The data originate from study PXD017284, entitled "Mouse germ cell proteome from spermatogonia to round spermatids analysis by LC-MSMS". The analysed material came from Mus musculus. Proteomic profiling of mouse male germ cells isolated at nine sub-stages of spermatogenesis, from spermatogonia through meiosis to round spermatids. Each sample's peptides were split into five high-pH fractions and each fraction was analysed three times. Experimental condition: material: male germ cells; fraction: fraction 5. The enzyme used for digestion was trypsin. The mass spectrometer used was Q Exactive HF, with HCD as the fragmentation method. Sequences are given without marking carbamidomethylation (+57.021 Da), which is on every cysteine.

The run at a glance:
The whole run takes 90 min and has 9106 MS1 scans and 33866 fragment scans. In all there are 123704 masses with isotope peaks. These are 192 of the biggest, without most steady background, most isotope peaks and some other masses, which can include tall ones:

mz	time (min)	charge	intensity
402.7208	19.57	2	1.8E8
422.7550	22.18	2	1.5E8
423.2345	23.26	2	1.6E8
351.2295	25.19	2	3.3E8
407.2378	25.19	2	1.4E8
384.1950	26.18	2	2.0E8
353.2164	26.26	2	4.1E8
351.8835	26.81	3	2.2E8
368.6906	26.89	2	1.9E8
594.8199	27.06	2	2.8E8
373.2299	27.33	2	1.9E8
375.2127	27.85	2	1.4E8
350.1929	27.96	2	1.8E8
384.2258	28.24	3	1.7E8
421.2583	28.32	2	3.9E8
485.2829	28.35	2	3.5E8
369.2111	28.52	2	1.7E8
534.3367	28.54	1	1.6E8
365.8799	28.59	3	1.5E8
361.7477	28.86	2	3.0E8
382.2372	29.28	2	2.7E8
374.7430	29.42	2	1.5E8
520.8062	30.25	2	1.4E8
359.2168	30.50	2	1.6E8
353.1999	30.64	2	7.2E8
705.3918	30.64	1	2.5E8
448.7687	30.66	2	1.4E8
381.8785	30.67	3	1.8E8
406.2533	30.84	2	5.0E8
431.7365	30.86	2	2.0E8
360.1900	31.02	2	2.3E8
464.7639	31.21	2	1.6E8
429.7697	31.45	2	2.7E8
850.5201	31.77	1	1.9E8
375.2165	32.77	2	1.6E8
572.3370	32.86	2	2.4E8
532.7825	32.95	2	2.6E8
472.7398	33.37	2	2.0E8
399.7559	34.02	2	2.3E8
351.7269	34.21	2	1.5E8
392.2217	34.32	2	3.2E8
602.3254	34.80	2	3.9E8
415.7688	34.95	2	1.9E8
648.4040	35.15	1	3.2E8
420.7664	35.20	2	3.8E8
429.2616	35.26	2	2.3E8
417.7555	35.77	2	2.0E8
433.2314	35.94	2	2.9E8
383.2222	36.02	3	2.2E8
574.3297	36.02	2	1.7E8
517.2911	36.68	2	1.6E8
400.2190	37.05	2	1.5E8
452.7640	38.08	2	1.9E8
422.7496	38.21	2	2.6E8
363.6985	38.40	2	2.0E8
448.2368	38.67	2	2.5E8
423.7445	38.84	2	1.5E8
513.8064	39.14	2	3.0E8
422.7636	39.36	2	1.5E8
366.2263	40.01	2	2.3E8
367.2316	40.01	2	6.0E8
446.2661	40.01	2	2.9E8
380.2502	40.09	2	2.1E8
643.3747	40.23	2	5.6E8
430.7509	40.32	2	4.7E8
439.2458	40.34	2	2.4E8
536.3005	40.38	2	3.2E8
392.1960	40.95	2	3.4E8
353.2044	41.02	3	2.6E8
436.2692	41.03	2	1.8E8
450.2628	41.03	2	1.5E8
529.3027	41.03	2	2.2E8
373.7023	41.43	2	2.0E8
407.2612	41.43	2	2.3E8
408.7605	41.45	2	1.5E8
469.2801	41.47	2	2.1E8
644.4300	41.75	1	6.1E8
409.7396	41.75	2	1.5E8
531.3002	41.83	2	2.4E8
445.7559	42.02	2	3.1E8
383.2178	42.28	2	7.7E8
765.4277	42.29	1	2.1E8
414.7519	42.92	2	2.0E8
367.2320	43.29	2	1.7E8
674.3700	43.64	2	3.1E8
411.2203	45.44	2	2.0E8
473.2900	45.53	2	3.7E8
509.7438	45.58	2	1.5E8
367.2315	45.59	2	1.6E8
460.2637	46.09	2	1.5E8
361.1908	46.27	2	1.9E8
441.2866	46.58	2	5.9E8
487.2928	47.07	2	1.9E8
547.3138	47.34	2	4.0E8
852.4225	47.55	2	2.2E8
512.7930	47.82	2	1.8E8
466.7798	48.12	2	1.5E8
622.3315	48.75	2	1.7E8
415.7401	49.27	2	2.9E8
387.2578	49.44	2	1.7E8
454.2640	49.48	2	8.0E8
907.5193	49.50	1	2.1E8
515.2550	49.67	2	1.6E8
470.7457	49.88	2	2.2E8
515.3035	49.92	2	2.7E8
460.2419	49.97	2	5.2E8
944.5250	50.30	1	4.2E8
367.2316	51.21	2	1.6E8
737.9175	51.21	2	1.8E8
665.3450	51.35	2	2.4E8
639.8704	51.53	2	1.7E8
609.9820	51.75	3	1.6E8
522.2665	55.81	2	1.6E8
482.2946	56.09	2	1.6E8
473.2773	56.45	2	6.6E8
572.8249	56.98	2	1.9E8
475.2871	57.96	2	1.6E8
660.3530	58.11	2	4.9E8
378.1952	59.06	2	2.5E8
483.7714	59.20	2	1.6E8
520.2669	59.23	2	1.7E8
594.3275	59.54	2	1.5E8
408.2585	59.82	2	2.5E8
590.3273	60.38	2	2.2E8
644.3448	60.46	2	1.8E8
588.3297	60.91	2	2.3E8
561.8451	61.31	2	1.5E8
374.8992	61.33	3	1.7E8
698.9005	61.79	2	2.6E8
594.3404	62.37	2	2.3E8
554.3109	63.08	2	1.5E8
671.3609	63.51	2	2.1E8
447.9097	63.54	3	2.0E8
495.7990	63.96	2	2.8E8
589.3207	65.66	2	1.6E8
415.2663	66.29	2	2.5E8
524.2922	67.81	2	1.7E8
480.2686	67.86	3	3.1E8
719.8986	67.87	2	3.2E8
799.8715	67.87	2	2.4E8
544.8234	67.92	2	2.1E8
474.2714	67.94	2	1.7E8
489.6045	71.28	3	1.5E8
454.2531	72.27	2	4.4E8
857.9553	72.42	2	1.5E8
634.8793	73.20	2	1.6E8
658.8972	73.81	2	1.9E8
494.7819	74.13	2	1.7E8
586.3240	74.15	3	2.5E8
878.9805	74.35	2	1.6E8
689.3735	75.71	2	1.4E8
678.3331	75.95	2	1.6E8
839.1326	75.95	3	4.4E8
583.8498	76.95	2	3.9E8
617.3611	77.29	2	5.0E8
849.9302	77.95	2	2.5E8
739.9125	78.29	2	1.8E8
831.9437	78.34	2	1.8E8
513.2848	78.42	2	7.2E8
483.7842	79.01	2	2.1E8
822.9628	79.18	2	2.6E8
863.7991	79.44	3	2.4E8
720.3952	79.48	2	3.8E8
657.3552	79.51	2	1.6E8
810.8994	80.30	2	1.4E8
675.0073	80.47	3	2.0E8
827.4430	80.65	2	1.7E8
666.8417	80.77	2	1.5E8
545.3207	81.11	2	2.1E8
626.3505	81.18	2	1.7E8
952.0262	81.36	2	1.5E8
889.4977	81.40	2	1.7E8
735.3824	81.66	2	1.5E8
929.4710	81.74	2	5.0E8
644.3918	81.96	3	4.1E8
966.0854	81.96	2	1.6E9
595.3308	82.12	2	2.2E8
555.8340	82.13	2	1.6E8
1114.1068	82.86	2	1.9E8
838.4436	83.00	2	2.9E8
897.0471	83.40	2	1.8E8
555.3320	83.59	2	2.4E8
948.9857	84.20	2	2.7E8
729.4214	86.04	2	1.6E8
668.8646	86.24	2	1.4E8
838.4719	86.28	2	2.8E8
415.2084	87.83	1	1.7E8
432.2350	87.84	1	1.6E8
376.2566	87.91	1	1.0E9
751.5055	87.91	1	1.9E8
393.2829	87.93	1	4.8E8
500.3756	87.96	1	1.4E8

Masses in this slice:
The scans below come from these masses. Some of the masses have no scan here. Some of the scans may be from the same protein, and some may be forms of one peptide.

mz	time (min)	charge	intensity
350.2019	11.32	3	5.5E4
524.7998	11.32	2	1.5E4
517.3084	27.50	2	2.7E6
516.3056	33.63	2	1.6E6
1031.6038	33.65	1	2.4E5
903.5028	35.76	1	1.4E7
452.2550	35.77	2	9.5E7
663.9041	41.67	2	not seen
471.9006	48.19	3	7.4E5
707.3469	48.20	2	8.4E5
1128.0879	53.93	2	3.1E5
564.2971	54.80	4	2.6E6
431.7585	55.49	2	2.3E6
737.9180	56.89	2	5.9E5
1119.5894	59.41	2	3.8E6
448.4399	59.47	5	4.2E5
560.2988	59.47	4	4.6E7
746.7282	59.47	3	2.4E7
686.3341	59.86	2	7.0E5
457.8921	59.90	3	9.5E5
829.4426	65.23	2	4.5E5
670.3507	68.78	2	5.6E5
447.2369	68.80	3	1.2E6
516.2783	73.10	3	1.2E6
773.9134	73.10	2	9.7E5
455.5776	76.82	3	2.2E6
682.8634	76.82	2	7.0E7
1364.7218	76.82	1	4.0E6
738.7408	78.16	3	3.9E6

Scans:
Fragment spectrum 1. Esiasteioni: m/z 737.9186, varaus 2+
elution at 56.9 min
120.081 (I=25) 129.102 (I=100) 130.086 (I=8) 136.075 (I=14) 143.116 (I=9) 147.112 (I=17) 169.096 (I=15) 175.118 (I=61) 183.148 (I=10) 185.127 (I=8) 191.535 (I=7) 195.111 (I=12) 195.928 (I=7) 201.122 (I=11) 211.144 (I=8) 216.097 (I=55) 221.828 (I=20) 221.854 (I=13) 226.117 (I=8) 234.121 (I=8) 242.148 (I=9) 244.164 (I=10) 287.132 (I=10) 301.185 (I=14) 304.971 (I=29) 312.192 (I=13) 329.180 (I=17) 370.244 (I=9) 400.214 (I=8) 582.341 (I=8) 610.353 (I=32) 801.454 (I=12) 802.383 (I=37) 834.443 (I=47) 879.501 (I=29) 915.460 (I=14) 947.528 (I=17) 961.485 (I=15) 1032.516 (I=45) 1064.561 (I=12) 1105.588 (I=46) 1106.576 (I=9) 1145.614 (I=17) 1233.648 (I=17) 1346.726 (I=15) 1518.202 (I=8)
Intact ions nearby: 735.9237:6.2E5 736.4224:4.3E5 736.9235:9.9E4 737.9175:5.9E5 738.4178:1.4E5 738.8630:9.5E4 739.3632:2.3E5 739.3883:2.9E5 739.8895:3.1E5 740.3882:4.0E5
Top hit: KLQSAIGFNIVER
Posterior probability: 99%
Also possible: n/a
From: Archaemetzincin-2 (Amz2, Q400C8)
Peaks accounted for:
y1: 175.118
y7: 834.443
y10: 1105.588
Imm-F: 120.081
y11: 1233.648
int(LQS): 329.180
y8: 947.528
y12: 1346.726
b6-H2O++: 312.192
y2-NH3: 287.132
int(AIG): 242.148
b3: 370.244

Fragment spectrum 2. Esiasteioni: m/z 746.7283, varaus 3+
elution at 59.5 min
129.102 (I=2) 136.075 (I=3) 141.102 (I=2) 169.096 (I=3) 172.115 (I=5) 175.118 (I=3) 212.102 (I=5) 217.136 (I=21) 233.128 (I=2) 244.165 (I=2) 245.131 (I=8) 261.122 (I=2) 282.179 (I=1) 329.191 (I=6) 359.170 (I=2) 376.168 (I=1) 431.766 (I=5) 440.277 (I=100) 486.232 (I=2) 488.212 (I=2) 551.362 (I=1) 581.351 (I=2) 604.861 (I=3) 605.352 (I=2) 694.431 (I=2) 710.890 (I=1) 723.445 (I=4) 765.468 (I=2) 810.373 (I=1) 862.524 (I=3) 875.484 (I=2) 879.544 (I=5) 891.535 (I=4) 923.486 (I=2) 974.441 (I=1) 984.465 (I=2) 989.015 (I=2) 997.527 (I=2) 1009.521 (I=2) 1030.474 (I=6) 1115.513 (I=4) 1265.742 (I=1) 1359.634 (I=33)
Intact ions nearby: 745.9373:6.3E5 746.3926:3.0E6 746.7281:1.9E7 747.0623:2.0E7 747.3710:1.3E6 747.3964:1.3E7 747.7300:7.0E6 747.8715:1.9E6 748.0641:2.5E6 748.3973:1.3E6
Top hit: MIMATNRPDTLDPALLRPGR
Posterior probability: 90%
Also possible: n/a
From: 26S proteasome regulatory subunit 10B (Psmc6, P62334)
Peaks accounted for:
y8++: 440.277
b12: 1359.634
a2: 217.136
b2: 245.131
b9: 1030.474
y3: 329.191
y8: 879.544
y8-NH3++: 431.766
int(PA): 169.096
y11++: 604.861
y8-NH3: 862.524
y1: 175.118
y18++: 997.527
y18-NH3++: 989.015
int(PA-CO): 141.102
y6-NH3: 694.431
y5-NH3: 581.351
y7-NH3: 765.468
y17-NH3++: 923.486
y13++: 710.890
int(PAL): 282.179
int(PALLR): 551.362
b3: 376.168

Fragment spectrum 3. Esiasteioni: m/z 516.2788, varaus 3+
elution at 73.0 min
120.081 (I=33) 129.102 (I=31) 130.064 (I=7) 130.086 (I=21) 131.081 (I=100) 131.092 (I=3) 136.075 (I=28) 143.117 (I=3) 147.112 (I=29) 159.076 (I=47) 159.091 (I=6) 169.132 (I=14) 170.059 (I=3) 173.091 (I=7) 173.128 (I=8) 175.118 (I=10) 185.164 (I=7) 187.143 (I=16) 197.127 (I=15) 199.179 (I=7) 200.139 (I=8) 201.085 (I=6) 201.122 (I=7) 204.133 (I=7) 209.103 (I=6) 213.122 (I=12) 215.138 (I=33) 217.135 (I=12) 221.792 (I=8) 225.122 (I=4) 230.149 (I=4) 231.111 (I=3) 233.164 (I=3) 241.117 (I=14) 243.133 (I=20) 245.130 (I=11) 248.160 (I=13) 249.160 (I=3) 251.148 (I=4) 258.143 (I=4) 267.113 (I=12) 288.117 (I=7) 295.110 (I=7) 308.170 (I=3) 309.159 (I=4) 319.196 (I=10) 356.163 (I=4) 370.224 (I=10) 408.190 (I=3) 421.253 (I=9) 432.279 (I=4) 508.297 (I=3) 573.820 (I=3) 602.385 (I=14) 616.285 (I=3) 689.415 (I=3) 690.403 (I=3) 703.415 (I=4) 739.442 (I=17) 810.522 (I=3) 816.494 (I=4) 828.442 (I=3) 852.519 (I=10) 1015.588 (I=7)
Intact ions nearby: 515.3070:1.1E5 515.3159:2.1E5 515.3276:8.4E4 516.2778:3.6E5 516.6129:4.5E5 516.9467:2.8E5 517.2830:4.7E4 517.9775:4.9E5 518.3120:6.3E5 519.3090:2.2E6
Top hit: SAELMYLHAVLATK
Posterior probability: 99%
Also possible: n/a
From: Tetratricopeptide repeat protein 21B (Ttc21b, Q0HA38)
Peaks accounted for:
a2: 131.081
b2: 159.076
int(EL-CO): 215.138
y1-H2O: 129.102
y1: 147.112
Imm-Y: 136.075
y1-NH3: 130.086
int(EL): 243.133
y7: 739.442
y6: 602.385
y2: 248.160
int(LM-CO): 217.135
int(MY-CO): 267.113
int(LM): 245.130
y7++: 370.224
y8: 852.519
y3: 319.196
int(LHAV): 421.253
b3: 288.117
y9: 1015.588
int(MY): 295.110
int(AT): 173.091
int(HA): 209.103
int(AE): 201.085
y4: 432.279
int(LH): 251.148
y2-H2O: 230.149
int(EL-H2O): 225.122
y9++: 508.297
int(LMY): 408.190
int(HAV): 308.170
y10++: 573.820

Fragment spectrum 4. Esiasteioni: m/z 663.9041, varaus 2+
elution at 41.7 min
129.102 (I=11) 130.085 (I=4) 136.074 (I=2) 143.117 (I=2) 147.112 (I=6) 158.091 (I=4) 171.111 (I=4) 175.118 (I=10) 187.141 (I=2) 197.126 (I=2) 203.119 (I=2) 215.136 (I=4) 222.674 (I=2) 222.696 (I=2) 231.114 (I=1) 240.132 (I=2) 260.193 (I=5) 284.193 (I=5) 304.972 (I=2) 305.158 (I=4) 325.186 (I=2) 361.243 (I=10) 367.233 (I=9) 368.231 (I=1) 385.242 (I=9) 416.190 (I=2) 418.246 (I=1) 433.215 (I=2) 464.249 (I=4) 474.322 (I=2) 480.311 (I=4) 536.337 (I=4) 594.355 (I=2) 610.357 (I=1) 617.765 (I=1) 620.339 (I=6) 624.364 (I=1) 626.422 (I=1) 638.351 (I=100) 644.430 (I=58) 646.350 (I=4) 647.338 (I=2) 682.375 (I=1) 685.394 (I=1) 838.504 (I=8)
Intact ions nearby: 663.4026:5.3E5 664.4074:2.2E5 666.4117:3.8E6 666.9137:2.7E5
Top hit: unidentified

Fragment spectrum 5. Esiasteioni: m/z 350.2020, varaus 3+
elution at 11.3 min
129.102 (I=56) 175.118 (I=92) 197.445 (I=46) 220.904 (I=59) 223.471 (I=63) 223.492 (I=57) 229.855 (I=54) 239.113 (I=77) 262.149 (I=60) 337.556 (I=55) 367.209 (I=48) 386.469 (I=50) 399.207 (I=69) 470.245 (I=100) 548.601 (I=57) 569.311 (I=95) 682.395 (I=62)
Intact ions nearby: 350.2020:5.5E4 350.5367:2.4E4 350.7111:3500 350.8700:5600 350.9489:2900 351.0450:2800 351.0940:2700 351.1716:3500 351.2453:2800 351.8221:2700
Top hit: KTHLVAHSR
Posterior probability: 99%
Also possible: n/a
From: DNA-binding protein REPIN1 (Repin1, Q5U4E2)
Peaks accounted for:
y4: 470.245
y5: 569.311
y1: 175.118
int(TH): 239.113
y3: 399.207
y6: 682.395
y2: 262.149
b3: 367.209

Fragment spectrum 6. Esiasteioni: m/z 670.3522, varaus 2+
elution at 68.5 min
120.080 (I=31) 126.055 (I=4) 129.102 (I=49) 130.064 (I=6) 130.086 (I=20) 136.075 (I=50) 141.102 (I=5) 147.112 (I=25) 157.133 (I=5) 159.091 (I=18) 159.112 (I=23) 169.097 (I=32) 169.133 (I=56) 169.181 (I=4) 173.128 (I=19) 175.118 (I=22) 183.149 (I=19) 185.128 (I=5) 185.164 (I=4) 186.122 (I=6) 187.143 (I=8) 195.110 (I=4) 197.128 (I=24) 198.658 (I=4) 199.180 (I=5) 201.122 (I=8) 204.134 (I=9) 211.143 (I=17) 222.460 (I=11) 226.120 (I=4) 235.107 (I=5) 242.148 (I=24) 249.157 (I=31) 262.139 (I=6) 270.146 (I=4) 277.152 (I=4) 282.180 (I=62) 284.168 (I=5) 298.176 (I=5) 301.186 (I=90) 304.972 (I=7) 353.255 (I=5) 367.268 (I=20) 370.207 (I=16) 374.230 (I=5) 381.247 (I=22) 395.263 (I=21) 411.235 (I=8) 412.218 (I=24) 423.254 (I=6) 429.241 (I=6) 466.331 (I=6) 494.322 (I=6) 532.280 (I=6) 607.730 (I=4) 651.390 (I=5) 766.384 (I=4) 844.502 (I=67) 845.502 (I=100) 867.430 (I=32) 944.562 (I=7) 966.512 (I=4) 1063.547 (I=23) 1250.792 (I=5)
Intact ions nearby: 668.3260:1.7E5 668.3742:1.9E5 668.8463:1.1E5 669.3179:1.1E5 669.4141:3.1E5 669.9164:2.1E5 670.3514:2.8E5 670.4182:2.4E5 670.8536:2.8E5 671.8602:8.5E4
Top hit: LYPVTSFFTHK
Posterior probability: 99%
Also possible: n/a
From: Pyruvate dehydrogenase phosphatase regulatory subunit, mitochondrial (Pdpr, Q7TSQ8)
Peaks accounted for:
Imm-Y: 136.075
y1-H2O: 129.102
y7: 867.430
Imm-F: 120.080
a2: 249.157
y1: 147.112
y9: 1063.547
y1-NH3: 130.086
y4: 532.280
y2: 284.168
int(PVT): 298.176
y8: 966.512
y6: 766.384
b2: 277.152

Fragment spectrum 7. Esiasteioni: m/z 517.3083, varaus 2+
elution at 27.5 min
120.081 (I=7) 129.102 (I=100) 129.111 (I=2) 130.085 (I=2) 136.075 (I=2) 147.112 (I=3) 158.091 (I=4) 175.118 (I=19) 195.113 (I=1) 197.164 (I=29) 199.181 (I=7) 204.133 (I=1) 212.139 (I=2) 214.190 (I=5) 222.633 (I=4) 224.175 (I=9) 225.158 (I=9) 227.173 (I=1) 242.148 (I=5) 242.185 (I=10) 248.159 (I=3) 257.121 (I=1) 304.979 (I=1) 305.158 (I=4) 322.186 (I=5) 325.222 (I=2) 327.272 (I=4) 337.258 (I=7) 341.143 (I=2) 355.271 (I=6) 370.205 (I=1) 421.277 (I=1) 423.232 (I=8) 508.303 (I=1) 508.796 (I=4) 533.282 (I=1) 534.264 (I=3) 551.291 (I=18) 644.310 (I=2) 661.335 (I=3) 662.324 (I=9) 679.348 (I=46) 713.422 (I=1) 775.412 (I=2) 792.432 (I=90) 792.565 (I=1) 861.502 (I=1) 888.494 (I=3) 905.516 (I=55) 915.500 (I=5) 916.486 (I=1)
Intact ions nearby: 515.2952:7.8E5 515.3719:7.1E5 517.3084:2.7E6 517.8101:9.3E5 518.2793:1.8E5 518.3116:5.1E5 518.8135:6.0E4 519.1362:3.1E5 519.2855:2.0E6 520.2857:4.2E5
Top hit: KLIQQTFR
Posterior probability: 99%
Also possible: n/a
From: Focal adhesion kinase 1 (Ptk2, P34152)
Peaks accounted for:
y6: 792.432
y7: 905.516
y5: 679.348
y1: 175.118
y4: 551.291
b2: 242.185
b2-H2O: 224.175
b2-NH3: 225.158
y5-NH3: 662.324
y3: 423.232
b3-H2O: 337.258
int(LI-CO): 199.181
Imm-F: 120.081
b3: 355.271
y2: 322.186
a2: 214.190
int(IQ): 242.148
y1-NH3: 158.091
precursor-NH3++: 508.796
a3: 327.272
y2-NH3: 305.158
y5-H2O: 661.335
y7-NH3: 888.494
y4-NH3: 534.264
Imm-R: 129.111
y6-NH3: 775.412
precursor-H2O++: 508.303
int(IQQ): 370.205
int(LI): 227.173
y4-H2O: 533.282
int(QQ): 257.121

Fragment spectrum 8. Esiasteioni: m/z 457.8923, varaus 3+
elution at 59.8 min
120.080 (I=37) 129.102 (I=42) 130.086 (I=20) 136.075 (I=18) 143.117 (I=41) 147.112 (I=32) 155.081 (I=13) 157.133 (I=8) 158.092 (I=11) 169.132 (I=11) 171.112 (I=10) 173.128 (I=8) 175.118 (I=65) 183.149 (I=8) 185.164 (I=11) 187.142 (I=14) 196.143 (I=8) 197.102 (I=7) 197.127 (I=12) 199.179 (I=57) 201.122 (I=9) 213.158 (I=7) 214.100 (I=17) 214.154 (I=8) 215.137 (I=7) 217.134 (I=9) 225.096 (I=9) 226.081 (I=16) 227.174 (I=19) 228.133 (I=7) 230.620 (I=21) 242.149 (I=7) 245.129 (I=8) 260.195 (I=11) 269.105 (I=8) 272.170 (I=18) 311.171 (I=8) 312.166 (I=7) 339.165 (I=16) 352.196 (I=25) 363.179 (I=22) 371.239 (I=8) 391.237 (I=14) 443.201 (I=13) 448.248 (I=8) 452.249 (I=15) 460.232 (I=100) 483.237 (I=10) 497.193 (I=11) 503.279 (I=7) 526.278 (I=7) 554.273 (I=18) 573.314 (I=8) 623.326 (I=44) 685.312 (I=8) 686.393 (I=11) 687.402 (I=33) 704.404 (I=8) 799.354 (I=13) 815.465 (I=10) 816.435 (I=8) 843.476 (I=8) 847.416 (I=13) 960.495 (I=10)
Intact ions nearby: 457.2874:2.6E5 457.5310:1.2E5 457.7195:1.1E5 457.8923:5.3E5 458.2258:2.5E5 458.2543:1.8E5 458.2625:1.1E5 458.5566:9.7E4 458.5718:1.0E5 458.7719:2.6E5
Top hit: TLHMAMNLPGMR
Posterior probability: 99%
Also possible: n/a
From: Tetratricopeptide repeat protein 21B (Ttc21b, Q0HA38)
Peaks accounted for:
y4: 460.232
y1: 175.118
b3: 352.196
y3: 363.179
y4++: 230.620
b5: 554.273
a2: 187.142
y4-NH3: 443.201
b7: 799.354
b2-H2O: 197.127
y1-NH3: 158.092
b4: 483.237
b6: 685.312
y5: 573.314
b2: 215.137
Another precursor seems to contribute: AVQIISHPFFGR (3+), giving b2 171.112, y4 526.278, y5 623.326, y7 847.416, y8 960.495

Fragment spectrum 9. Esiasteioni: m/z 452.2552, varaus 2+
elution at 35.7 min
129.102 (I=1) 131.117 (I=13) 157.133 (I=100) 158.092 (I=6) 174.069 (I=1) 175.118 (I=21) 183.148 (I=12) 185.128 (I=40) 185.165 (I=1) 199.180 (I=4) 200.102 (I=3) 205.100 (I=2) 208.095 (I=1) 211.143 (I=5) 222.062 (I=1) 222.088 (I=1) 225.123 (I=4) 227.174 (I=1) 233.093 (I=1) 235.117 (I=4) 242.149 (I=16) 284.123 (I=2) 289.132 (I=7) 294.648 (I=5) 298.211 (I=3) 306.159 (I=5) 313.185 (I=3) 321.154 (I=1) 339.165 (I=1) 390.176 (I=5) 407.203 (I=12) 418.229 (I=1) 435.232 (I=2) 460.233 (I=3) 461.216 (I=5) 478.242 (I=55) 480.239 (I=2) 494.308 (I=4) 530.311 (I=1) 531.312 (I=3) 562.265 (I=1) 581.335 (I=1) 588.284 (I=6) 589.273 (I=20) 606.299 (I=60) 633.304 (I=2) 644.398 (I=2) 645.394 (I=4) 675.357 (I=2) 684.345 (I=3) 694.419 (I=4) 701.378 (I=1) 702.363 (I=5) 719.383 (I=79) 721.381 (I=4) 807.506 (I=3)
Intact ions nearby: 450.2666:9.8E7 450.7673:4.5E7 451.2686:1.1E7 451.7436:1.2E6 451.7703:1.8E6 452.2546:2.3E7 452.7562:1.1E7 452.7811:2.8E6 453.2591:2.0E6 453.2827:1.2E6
Top hit: AILQATMR
Posterior probability: 99%
Also possible: n/a
From: Aminoacyl tRNA synthase complex-interacting multifunctional protein 1 (Aimp1, P31230)
Peaks accounted for:
a2: 157.133
y6: 719.383
y5: 606.299
y4: 478.242
b2: 185.128
y1: 175.118
y5-NH3: 589.273
int(LQ): 242.149
y3: 407.203
y2-NH3: 289.132
y5-H2O: 588.284
y1-NH3: 158.092
y2: 306.159
y5-H2O++: 294.648
y6-NH3: 702.363
y3-NH3: 390.176
y4-NH3: 461.216
int(IL-CO): 199.180
int(LQA): 313.185
int(QA): 200.102
y4-H2O: 460.233
b3: 298.211
int(TM-CO): 205.100
y6-H2O: 701.378
int(TM): 233.093
int(IL): 227.174

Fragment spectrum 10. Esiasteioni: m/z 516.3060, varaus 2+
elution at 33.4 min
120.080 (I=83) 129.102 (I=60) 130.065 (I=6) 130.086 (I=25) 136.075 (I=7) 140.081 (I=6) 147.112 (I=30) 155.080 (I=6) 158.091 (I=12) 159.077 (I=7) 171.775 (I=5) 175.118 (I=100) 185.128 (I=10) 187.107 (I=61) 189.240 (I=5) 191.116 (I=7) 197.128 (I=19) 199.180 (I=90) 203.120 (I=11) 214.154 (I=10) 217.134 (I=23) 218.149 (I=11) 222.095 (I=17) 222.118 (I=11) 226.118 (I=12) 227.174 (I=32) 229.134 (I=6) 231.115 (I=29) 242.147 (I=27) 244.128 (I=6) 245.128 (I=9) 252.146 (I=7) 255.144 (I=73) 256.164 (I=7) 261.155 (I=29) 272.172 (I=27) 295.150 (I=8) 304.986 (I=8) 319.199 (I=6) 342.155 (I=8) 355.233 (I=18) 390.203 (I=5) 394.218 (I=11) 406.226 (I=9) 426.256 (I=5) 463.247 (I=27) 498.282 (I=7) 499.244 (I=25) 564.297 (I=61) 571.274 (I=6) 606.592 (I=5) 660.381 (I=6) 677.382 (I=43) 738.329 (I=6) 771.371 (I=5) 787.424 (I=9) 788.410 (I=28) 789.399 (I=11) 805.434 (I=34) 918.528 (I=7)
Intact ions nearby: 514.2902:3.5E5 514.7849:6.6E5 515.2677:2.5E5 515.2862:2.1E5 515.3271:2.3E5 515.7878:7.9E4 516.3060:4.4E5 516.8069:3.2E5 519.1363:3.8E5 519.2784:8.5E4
Top hit: ILQITGSTAK
Posterior probability: 99%
Also possible: n/a
From: Rap guanine nucleotide exchange factor (GEF) 6 (Rapgef6, Q5NCJ5)
Peaks accounted for:
a2: 199.180
y6: 564.297
y1-H2O: 129.102
y7: 677.382
y8: 805.434
b2: 227.174
y1: 147.112
y8-NH3: 788.410
y5: 463.247
y1-NH3: 130.086
b3: 355.233
y8-H2O++: 394.218
y2: 218.149
y4: 406.226
y8-H2O: 787.424
y9: 918.528
y3: 319.199

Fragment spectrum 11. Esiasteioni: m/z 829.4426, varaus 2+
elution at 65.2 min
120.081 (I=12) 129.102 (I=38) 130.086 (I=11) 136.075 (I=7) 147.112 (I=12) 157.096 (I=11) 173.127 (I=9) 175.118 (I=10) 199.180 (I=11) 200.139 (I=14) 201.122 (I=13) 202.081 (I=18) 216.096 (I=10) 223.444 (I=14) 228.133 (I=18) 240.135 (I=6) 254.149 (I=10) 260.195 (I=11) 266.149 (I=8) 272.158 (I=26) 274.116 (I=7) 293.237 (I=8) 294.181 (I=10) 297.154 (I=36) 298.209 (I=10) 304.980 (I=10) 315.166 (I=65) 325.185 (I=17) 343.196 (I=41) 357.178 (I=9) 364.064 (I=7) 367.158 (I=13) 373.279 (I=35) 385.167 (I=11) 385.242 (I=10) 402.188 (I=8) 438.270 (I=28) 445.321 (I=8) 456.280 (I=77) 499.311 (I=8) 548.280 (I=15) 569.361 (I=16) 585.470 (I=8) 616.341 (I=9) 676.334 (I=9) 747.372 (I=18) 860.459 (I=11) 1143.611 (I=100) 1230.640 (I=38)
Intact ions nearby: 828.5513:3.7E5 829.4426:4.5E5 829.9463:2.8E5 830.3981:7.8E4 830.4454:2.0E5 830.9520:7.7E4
Top hit: LSNLSPSVIAQTNWK
Posterior probability: 99%
Also possible: n/a
From: DENN domain-containing protein 5A (Dennd5a, Q6PAL8)
Peaks accounted for:
y10: 1143.611
b3: 315.166
y11: 1230.640
y1-H2O: 129.102
b3-H2O: 297.154
y6: 747.372
y4: 548.280
b2: 201.122
y1: 147.112
y1-NH3: 130.086
y7: 860.459
y5: 676.334
a2: 173.127

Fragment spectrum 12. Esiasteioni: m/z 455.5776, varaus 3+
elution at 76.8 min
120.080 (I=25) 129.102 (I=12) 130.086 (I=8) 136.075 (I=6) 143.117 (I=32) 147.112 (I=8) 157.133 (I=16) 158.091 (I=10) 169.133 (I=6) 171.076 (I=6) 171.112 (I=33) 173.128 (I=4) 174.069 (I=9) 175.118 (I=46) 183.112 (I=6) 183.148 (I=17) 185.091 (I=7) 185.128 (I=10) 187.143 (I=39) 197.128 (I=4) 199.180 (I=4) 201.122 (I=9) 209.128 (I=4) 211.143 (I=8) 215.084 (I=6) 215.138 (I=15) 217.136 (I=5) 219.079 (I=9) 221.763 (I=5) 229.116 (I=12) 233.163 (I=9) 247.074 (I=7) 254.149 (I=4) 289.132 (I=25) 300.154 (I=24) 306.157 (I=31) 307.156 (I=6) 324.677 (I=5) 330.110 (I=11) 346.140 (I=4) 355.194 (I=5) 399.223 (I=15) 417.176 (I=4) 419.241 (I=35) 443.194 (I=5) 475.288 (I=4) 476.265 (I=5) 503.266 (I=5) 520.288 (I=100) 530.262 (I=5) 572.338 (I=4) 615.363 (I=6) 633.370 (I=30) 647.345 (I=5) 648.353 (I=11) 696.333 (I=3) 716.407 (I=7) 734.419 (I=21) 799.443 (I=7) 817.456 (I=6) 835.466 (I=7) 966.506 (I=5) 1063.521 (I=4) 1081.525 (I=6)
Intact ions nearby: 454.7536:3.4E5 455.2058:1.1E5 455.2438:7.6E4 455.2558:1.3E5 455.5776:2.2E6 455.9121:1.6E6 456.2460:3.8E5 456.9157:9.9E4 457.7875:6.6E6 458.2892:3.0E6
Top hit: VALDMTTLTIMR
Posterior probability: 99%
Also possible: n/a
From: 26S proteasome regulatory subunit 10B (Psmc6, P62334)
Peaks accounted for:
y4: 520.288
y1: 175.118
int(TL-CO): 187.143
y3: 419.241
b2: 171.112
a2: 143.117
y2: 306.157
y5: 633.370
y2-NH3: 289.132
int(ALD): 300.154
y6: 734.419
int(AL-CO): 157.133
int(TL): 215.138
b4: 399.223
int(LD): 229.116
int(AL): 185.128
y1-NH3: 158.091
int(LD-CO): 201.122
int(DM-CO): 219.079
y6-H2O: 716.407
y7: 835.466
int(DM): 247.074
y7-H2O: 817.456
y9: 1081.525
y5-H2O: 615.363
b5: 530.262
y8: 966.506
y4-NH3: 503.266
int(TL-H2O): 197.128
y9-H2O: 1063.521

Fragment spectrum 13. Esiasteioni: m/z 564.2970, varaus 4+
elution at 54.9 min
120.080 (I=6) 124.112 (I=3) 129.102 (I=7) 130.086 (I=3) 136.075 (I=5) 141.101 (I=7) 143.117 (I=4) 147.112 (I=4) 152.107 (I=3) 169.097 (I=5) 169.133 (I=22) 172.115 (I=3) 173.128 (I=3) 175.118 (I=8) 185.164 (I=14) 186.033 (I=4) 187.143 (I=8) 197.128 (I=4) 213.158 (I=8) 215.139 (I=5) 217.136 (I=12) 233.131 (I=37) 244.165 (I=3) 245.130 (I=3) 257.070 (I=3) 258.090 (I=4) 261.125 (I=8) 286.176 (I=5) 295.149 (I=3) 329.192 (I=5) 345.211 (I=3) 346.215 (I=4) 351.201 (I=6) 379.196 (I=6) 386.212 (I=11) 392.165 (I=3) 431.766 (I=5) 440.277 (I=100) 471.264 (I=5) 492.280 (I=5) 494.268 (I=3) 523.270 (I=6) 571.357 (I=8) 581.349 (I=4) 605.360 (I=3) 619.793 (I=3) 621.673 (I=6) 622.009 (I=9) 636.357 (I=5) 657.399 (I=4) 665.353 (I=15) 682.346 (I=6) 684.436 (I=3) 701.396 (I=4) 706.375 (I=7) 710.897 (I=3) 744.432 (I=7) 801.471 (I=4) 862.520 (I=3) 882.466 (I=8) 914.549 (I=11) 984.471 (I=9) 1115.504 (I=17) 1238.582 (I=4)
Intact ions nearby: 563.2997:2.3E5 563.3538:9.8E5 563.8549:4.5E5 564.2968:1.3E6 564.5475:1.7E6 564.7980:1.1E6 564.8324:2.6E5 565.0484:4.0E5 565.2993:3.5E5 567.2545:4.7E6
Against scan 2, this peptide measures about 16.00 Da heavier. Recurring here: scan 2's y1, y3, y8++ and y13++. Moved by the same mass: that scan's b2 to 261.125, b3 to 392.165.
Top hit: M(ox)IMATNRPDTLDPALLRPGR
Posterior probability: 50%
Also possible: MIM(ox)ATNRPDTLDPALLRPGR (confidence 35%)
The doubt is over which residue is modified.
From: 26S proteasome regulatory subunit 10B (Psmc6, P62334)
Peaks accounted for, taking the likeliest candidate:
y8++: 440.277
a2: 233.131
y18+++: 665.353
y17+++ isotope: 622.009
b2: 261.125
y1: 175.118
y17+++: 621.673
y8-NH3++: 431.766
y3: 329.192
y5-NH3: 581.349
b2-CH4SO: 197.128
b3: 392.165
y13++: 710.897
y8-NH3: 862.520

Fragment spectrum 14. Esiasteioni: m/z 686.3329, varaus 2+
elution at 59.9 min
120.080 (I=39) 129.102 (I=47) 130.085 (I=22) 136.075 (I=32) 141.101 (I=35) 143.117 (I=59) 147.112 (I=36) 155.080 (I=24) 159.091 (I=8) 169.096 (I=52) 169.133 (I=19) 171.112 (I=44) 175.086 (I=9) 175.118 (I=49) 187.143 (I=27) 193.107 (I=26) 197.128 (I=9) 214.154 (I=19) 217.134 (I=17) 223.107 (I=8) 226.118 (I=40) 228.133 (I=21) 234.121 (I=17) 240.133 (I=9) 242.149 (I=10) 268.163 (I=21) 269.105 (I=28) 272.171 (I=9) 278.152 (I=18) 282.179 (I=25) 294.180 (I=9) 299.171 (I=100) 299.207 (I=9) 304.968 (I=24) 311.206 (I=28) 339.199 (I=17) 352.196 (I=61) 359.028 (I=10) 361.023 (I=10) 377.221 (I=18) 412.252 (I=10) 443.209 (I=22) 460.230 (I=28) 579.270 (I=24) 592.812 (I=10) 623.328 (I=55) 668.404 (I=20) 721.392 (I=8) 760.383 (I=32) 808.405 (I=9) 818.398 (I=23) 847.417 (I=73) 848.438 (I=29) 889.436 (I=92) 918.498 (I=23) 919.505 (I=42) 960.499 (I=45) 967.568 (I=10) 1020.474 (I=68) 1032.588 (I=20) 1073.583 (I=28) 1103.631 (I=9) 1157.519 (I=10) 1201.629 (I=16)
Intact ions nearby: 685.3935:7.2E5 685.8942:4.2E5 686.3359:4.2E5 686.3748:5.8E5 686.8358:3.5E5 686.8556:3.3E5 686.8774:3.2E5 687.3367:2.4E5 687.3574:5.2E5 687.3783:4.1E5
Same neutral mass as scan 8, in a different charge state and at about the same time. Recurring here: scan 8's b3, y1 and y4.
Top hit: TLHMAMNLPGMR
Posterior probability: 99%
Also possible: n/a
From: Tetratricopeptide repeat protein 21B (Ttc21b, Q0HA38)
Peaks accounted for:
y8: 889.436
y9: 1020.474
b3: 352.196
y1: 175.118
y4: 460.230
a2: 187.143
y10++: 579.270
y7: 818.398
y4-NH3: 443.209
int(LPG): 268.163
b2-H2O: 197.128
Another precursor seems to contribute: AVQIISHPFFGR (2+), giving b2 171.112, b3 299.171, b4 412.252, y5 623.328, y6 760.383, y7 847.417, y8 960.499, y9 1073.583

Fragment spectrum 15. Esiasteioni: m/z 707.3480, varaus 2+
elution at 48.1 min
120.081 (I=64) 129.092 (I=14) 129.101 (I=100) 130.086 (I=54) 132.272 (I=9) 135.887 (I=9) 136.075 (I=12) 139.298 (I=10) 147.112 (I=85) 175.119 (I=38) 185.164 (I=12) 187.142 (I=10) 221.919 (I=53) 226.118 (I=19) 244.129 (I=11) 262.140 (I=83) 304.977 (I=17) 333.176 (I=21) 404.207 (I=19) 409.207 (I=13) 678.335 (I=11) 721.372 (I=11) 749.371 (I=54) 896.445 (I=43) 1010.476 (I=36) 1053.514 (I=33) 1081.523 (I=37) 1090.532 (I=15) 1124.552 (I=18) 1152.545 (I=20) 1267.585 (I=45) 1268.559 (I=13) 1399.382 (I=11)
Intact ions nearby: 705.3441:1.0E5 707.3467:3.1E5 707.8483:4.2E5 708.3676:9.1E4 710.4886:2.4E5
Top hit: RYNIMAFNAADK
Posterior probability: 99%
Also possible: n/a
From: General transcription factor IIF subunit 1 (Gtf2f1, Q3THK3)
Peaks accounted for:
y1-H2O: 129.101
y1: 147.112
y2: 262.140
Imm-F: 120.081
y1-NH3: 130.086
b6: 749.371
b11: 1267.585
b7: 896.445
b9: 1081.523
b8: 1010.476
y3: 333.176
b10: 1152.545
y4: 404.207
Imm-Y: 136.075
y2-H2O: 244.129
b5: 678.335

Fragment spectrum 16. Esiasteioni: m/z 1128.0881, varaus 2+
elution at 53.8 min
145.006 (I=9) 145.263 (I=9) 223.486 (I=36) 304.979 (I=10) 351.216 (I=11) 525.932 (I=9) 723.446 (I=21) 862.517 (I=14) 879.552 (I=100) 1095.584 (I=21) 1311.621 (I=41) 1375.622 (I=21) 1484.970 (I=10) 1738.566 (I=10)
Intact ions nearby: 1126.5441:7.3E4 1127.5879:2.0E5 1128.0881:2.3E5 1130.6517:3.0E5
Top hit: M(ox)IMATNRPDTLDPALLRPGR at M+1
Posterior probability: 30%
Also possible: MIM(ox)ATNRPDTLDPALLRPGR at M+1 (confidence 25%)
The doubt is over which residue is modified.
From: 26S proteasome regulatory subunit 10B (Psmc6, P62334), if the peptide is right
Peaks accounted for, taking the likeliest candidate:
y8: 879.552
b12: 1375.622
y8-NH3: 862.517

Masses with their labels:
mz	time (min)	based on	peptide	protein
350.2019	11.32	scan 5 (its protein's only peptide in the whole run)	KTHLVAHSR	Repin1 (rests on one peptide)
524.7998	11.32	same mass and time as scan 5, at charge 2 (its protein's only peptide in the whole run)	KTHLVAHSR	Repin1 (rests on one peptide)
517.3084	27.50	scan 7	KLIQQTFR	Ptk2
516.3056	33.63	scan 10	ILQITGSTAK	Rapgef6
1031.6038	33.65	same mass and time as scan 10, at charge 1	ILQITGSTAK	Rapgef6
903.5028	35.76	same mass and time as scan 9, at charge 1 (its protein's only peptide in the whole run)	AILQATMR	Aimp1 (rests on one peptide)
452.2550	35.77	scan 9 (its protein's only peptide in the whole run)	AILQATMR	Aimp1 (rests on one peptide)
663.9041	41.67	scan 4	unknown	-
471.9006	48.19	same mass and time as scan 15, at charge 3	RYNIMAFNAADK	Gtf2f1
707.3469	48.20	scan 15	RYNIMAFNAADK	Gtf2f1
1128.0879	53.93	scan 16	M(ox)IMATNRPDTLDPALLRPGR at M+1 (only a guess)	Psmc6, if the peptide is right
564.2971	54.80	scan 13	M(ox)IMATNRPDTLDPALLRPGR (site uncertain)	Psmc6
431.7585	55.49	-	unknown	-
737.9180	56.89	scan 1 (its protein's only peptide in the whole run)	KLQSAIGFNIVER	Amz2 (rests on one peptide)
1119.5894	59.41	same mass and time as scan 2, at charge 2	MIMATNRPDTLDPALLRPGR	Psmc6
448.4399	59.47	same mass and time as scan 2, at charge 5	MIMATNRPDTLDPALLRPGR	Psmc6
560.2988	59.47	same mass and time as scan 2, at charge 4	MIMATNRPDTLDPALLRPGR	Psmc6
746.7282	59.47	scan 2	MIMATNRPDTLDPALLRPGR	Psmc6
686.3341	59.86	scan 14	TLHMAMNLPGMR	Ttc21b
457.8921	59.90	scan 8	TLHMAMNLPGMR	Ttc21b
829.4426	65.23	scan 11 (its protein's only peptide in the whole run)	LSNLSPSVIAQTNWK	Dennd5a (rests on one peptide)
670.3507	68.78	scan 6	LYPVTSFFTHK	Pdpr
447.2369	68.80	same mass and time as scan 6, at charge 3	LYPVTSFFTHK	Pdpr
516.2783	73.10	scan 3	SAELMYLHAVLATK	Ttc21b
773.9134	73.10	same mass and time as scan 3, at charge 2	SAELMYLHAVLATK	Ttc21b
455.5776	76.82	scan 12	VALDMTTLTIMR	Psmc6
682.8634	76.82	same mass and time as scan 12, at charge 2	VALDMTTLTIMR	Psmc6
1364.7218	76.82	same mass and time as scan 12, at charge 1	VALDMTTLTIMR	Psmc6
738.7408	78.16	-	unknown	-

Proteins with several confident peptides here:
- Scans 2, 12 and 13: 2 peptides of 26S proteasome regulatory subunit 10B (Psmc6, P62334). These scans cover residues 98-109 and 275-294 of its 389 residues. Scan 16 may belong here too.
- Scans 3, 8 and 14: 2 peptides of Tetratricopeptide repeat protein 21B (Ttc21b, Q0HA38). These scans cover residues 394-407 and 585-596 of its 1315 residues.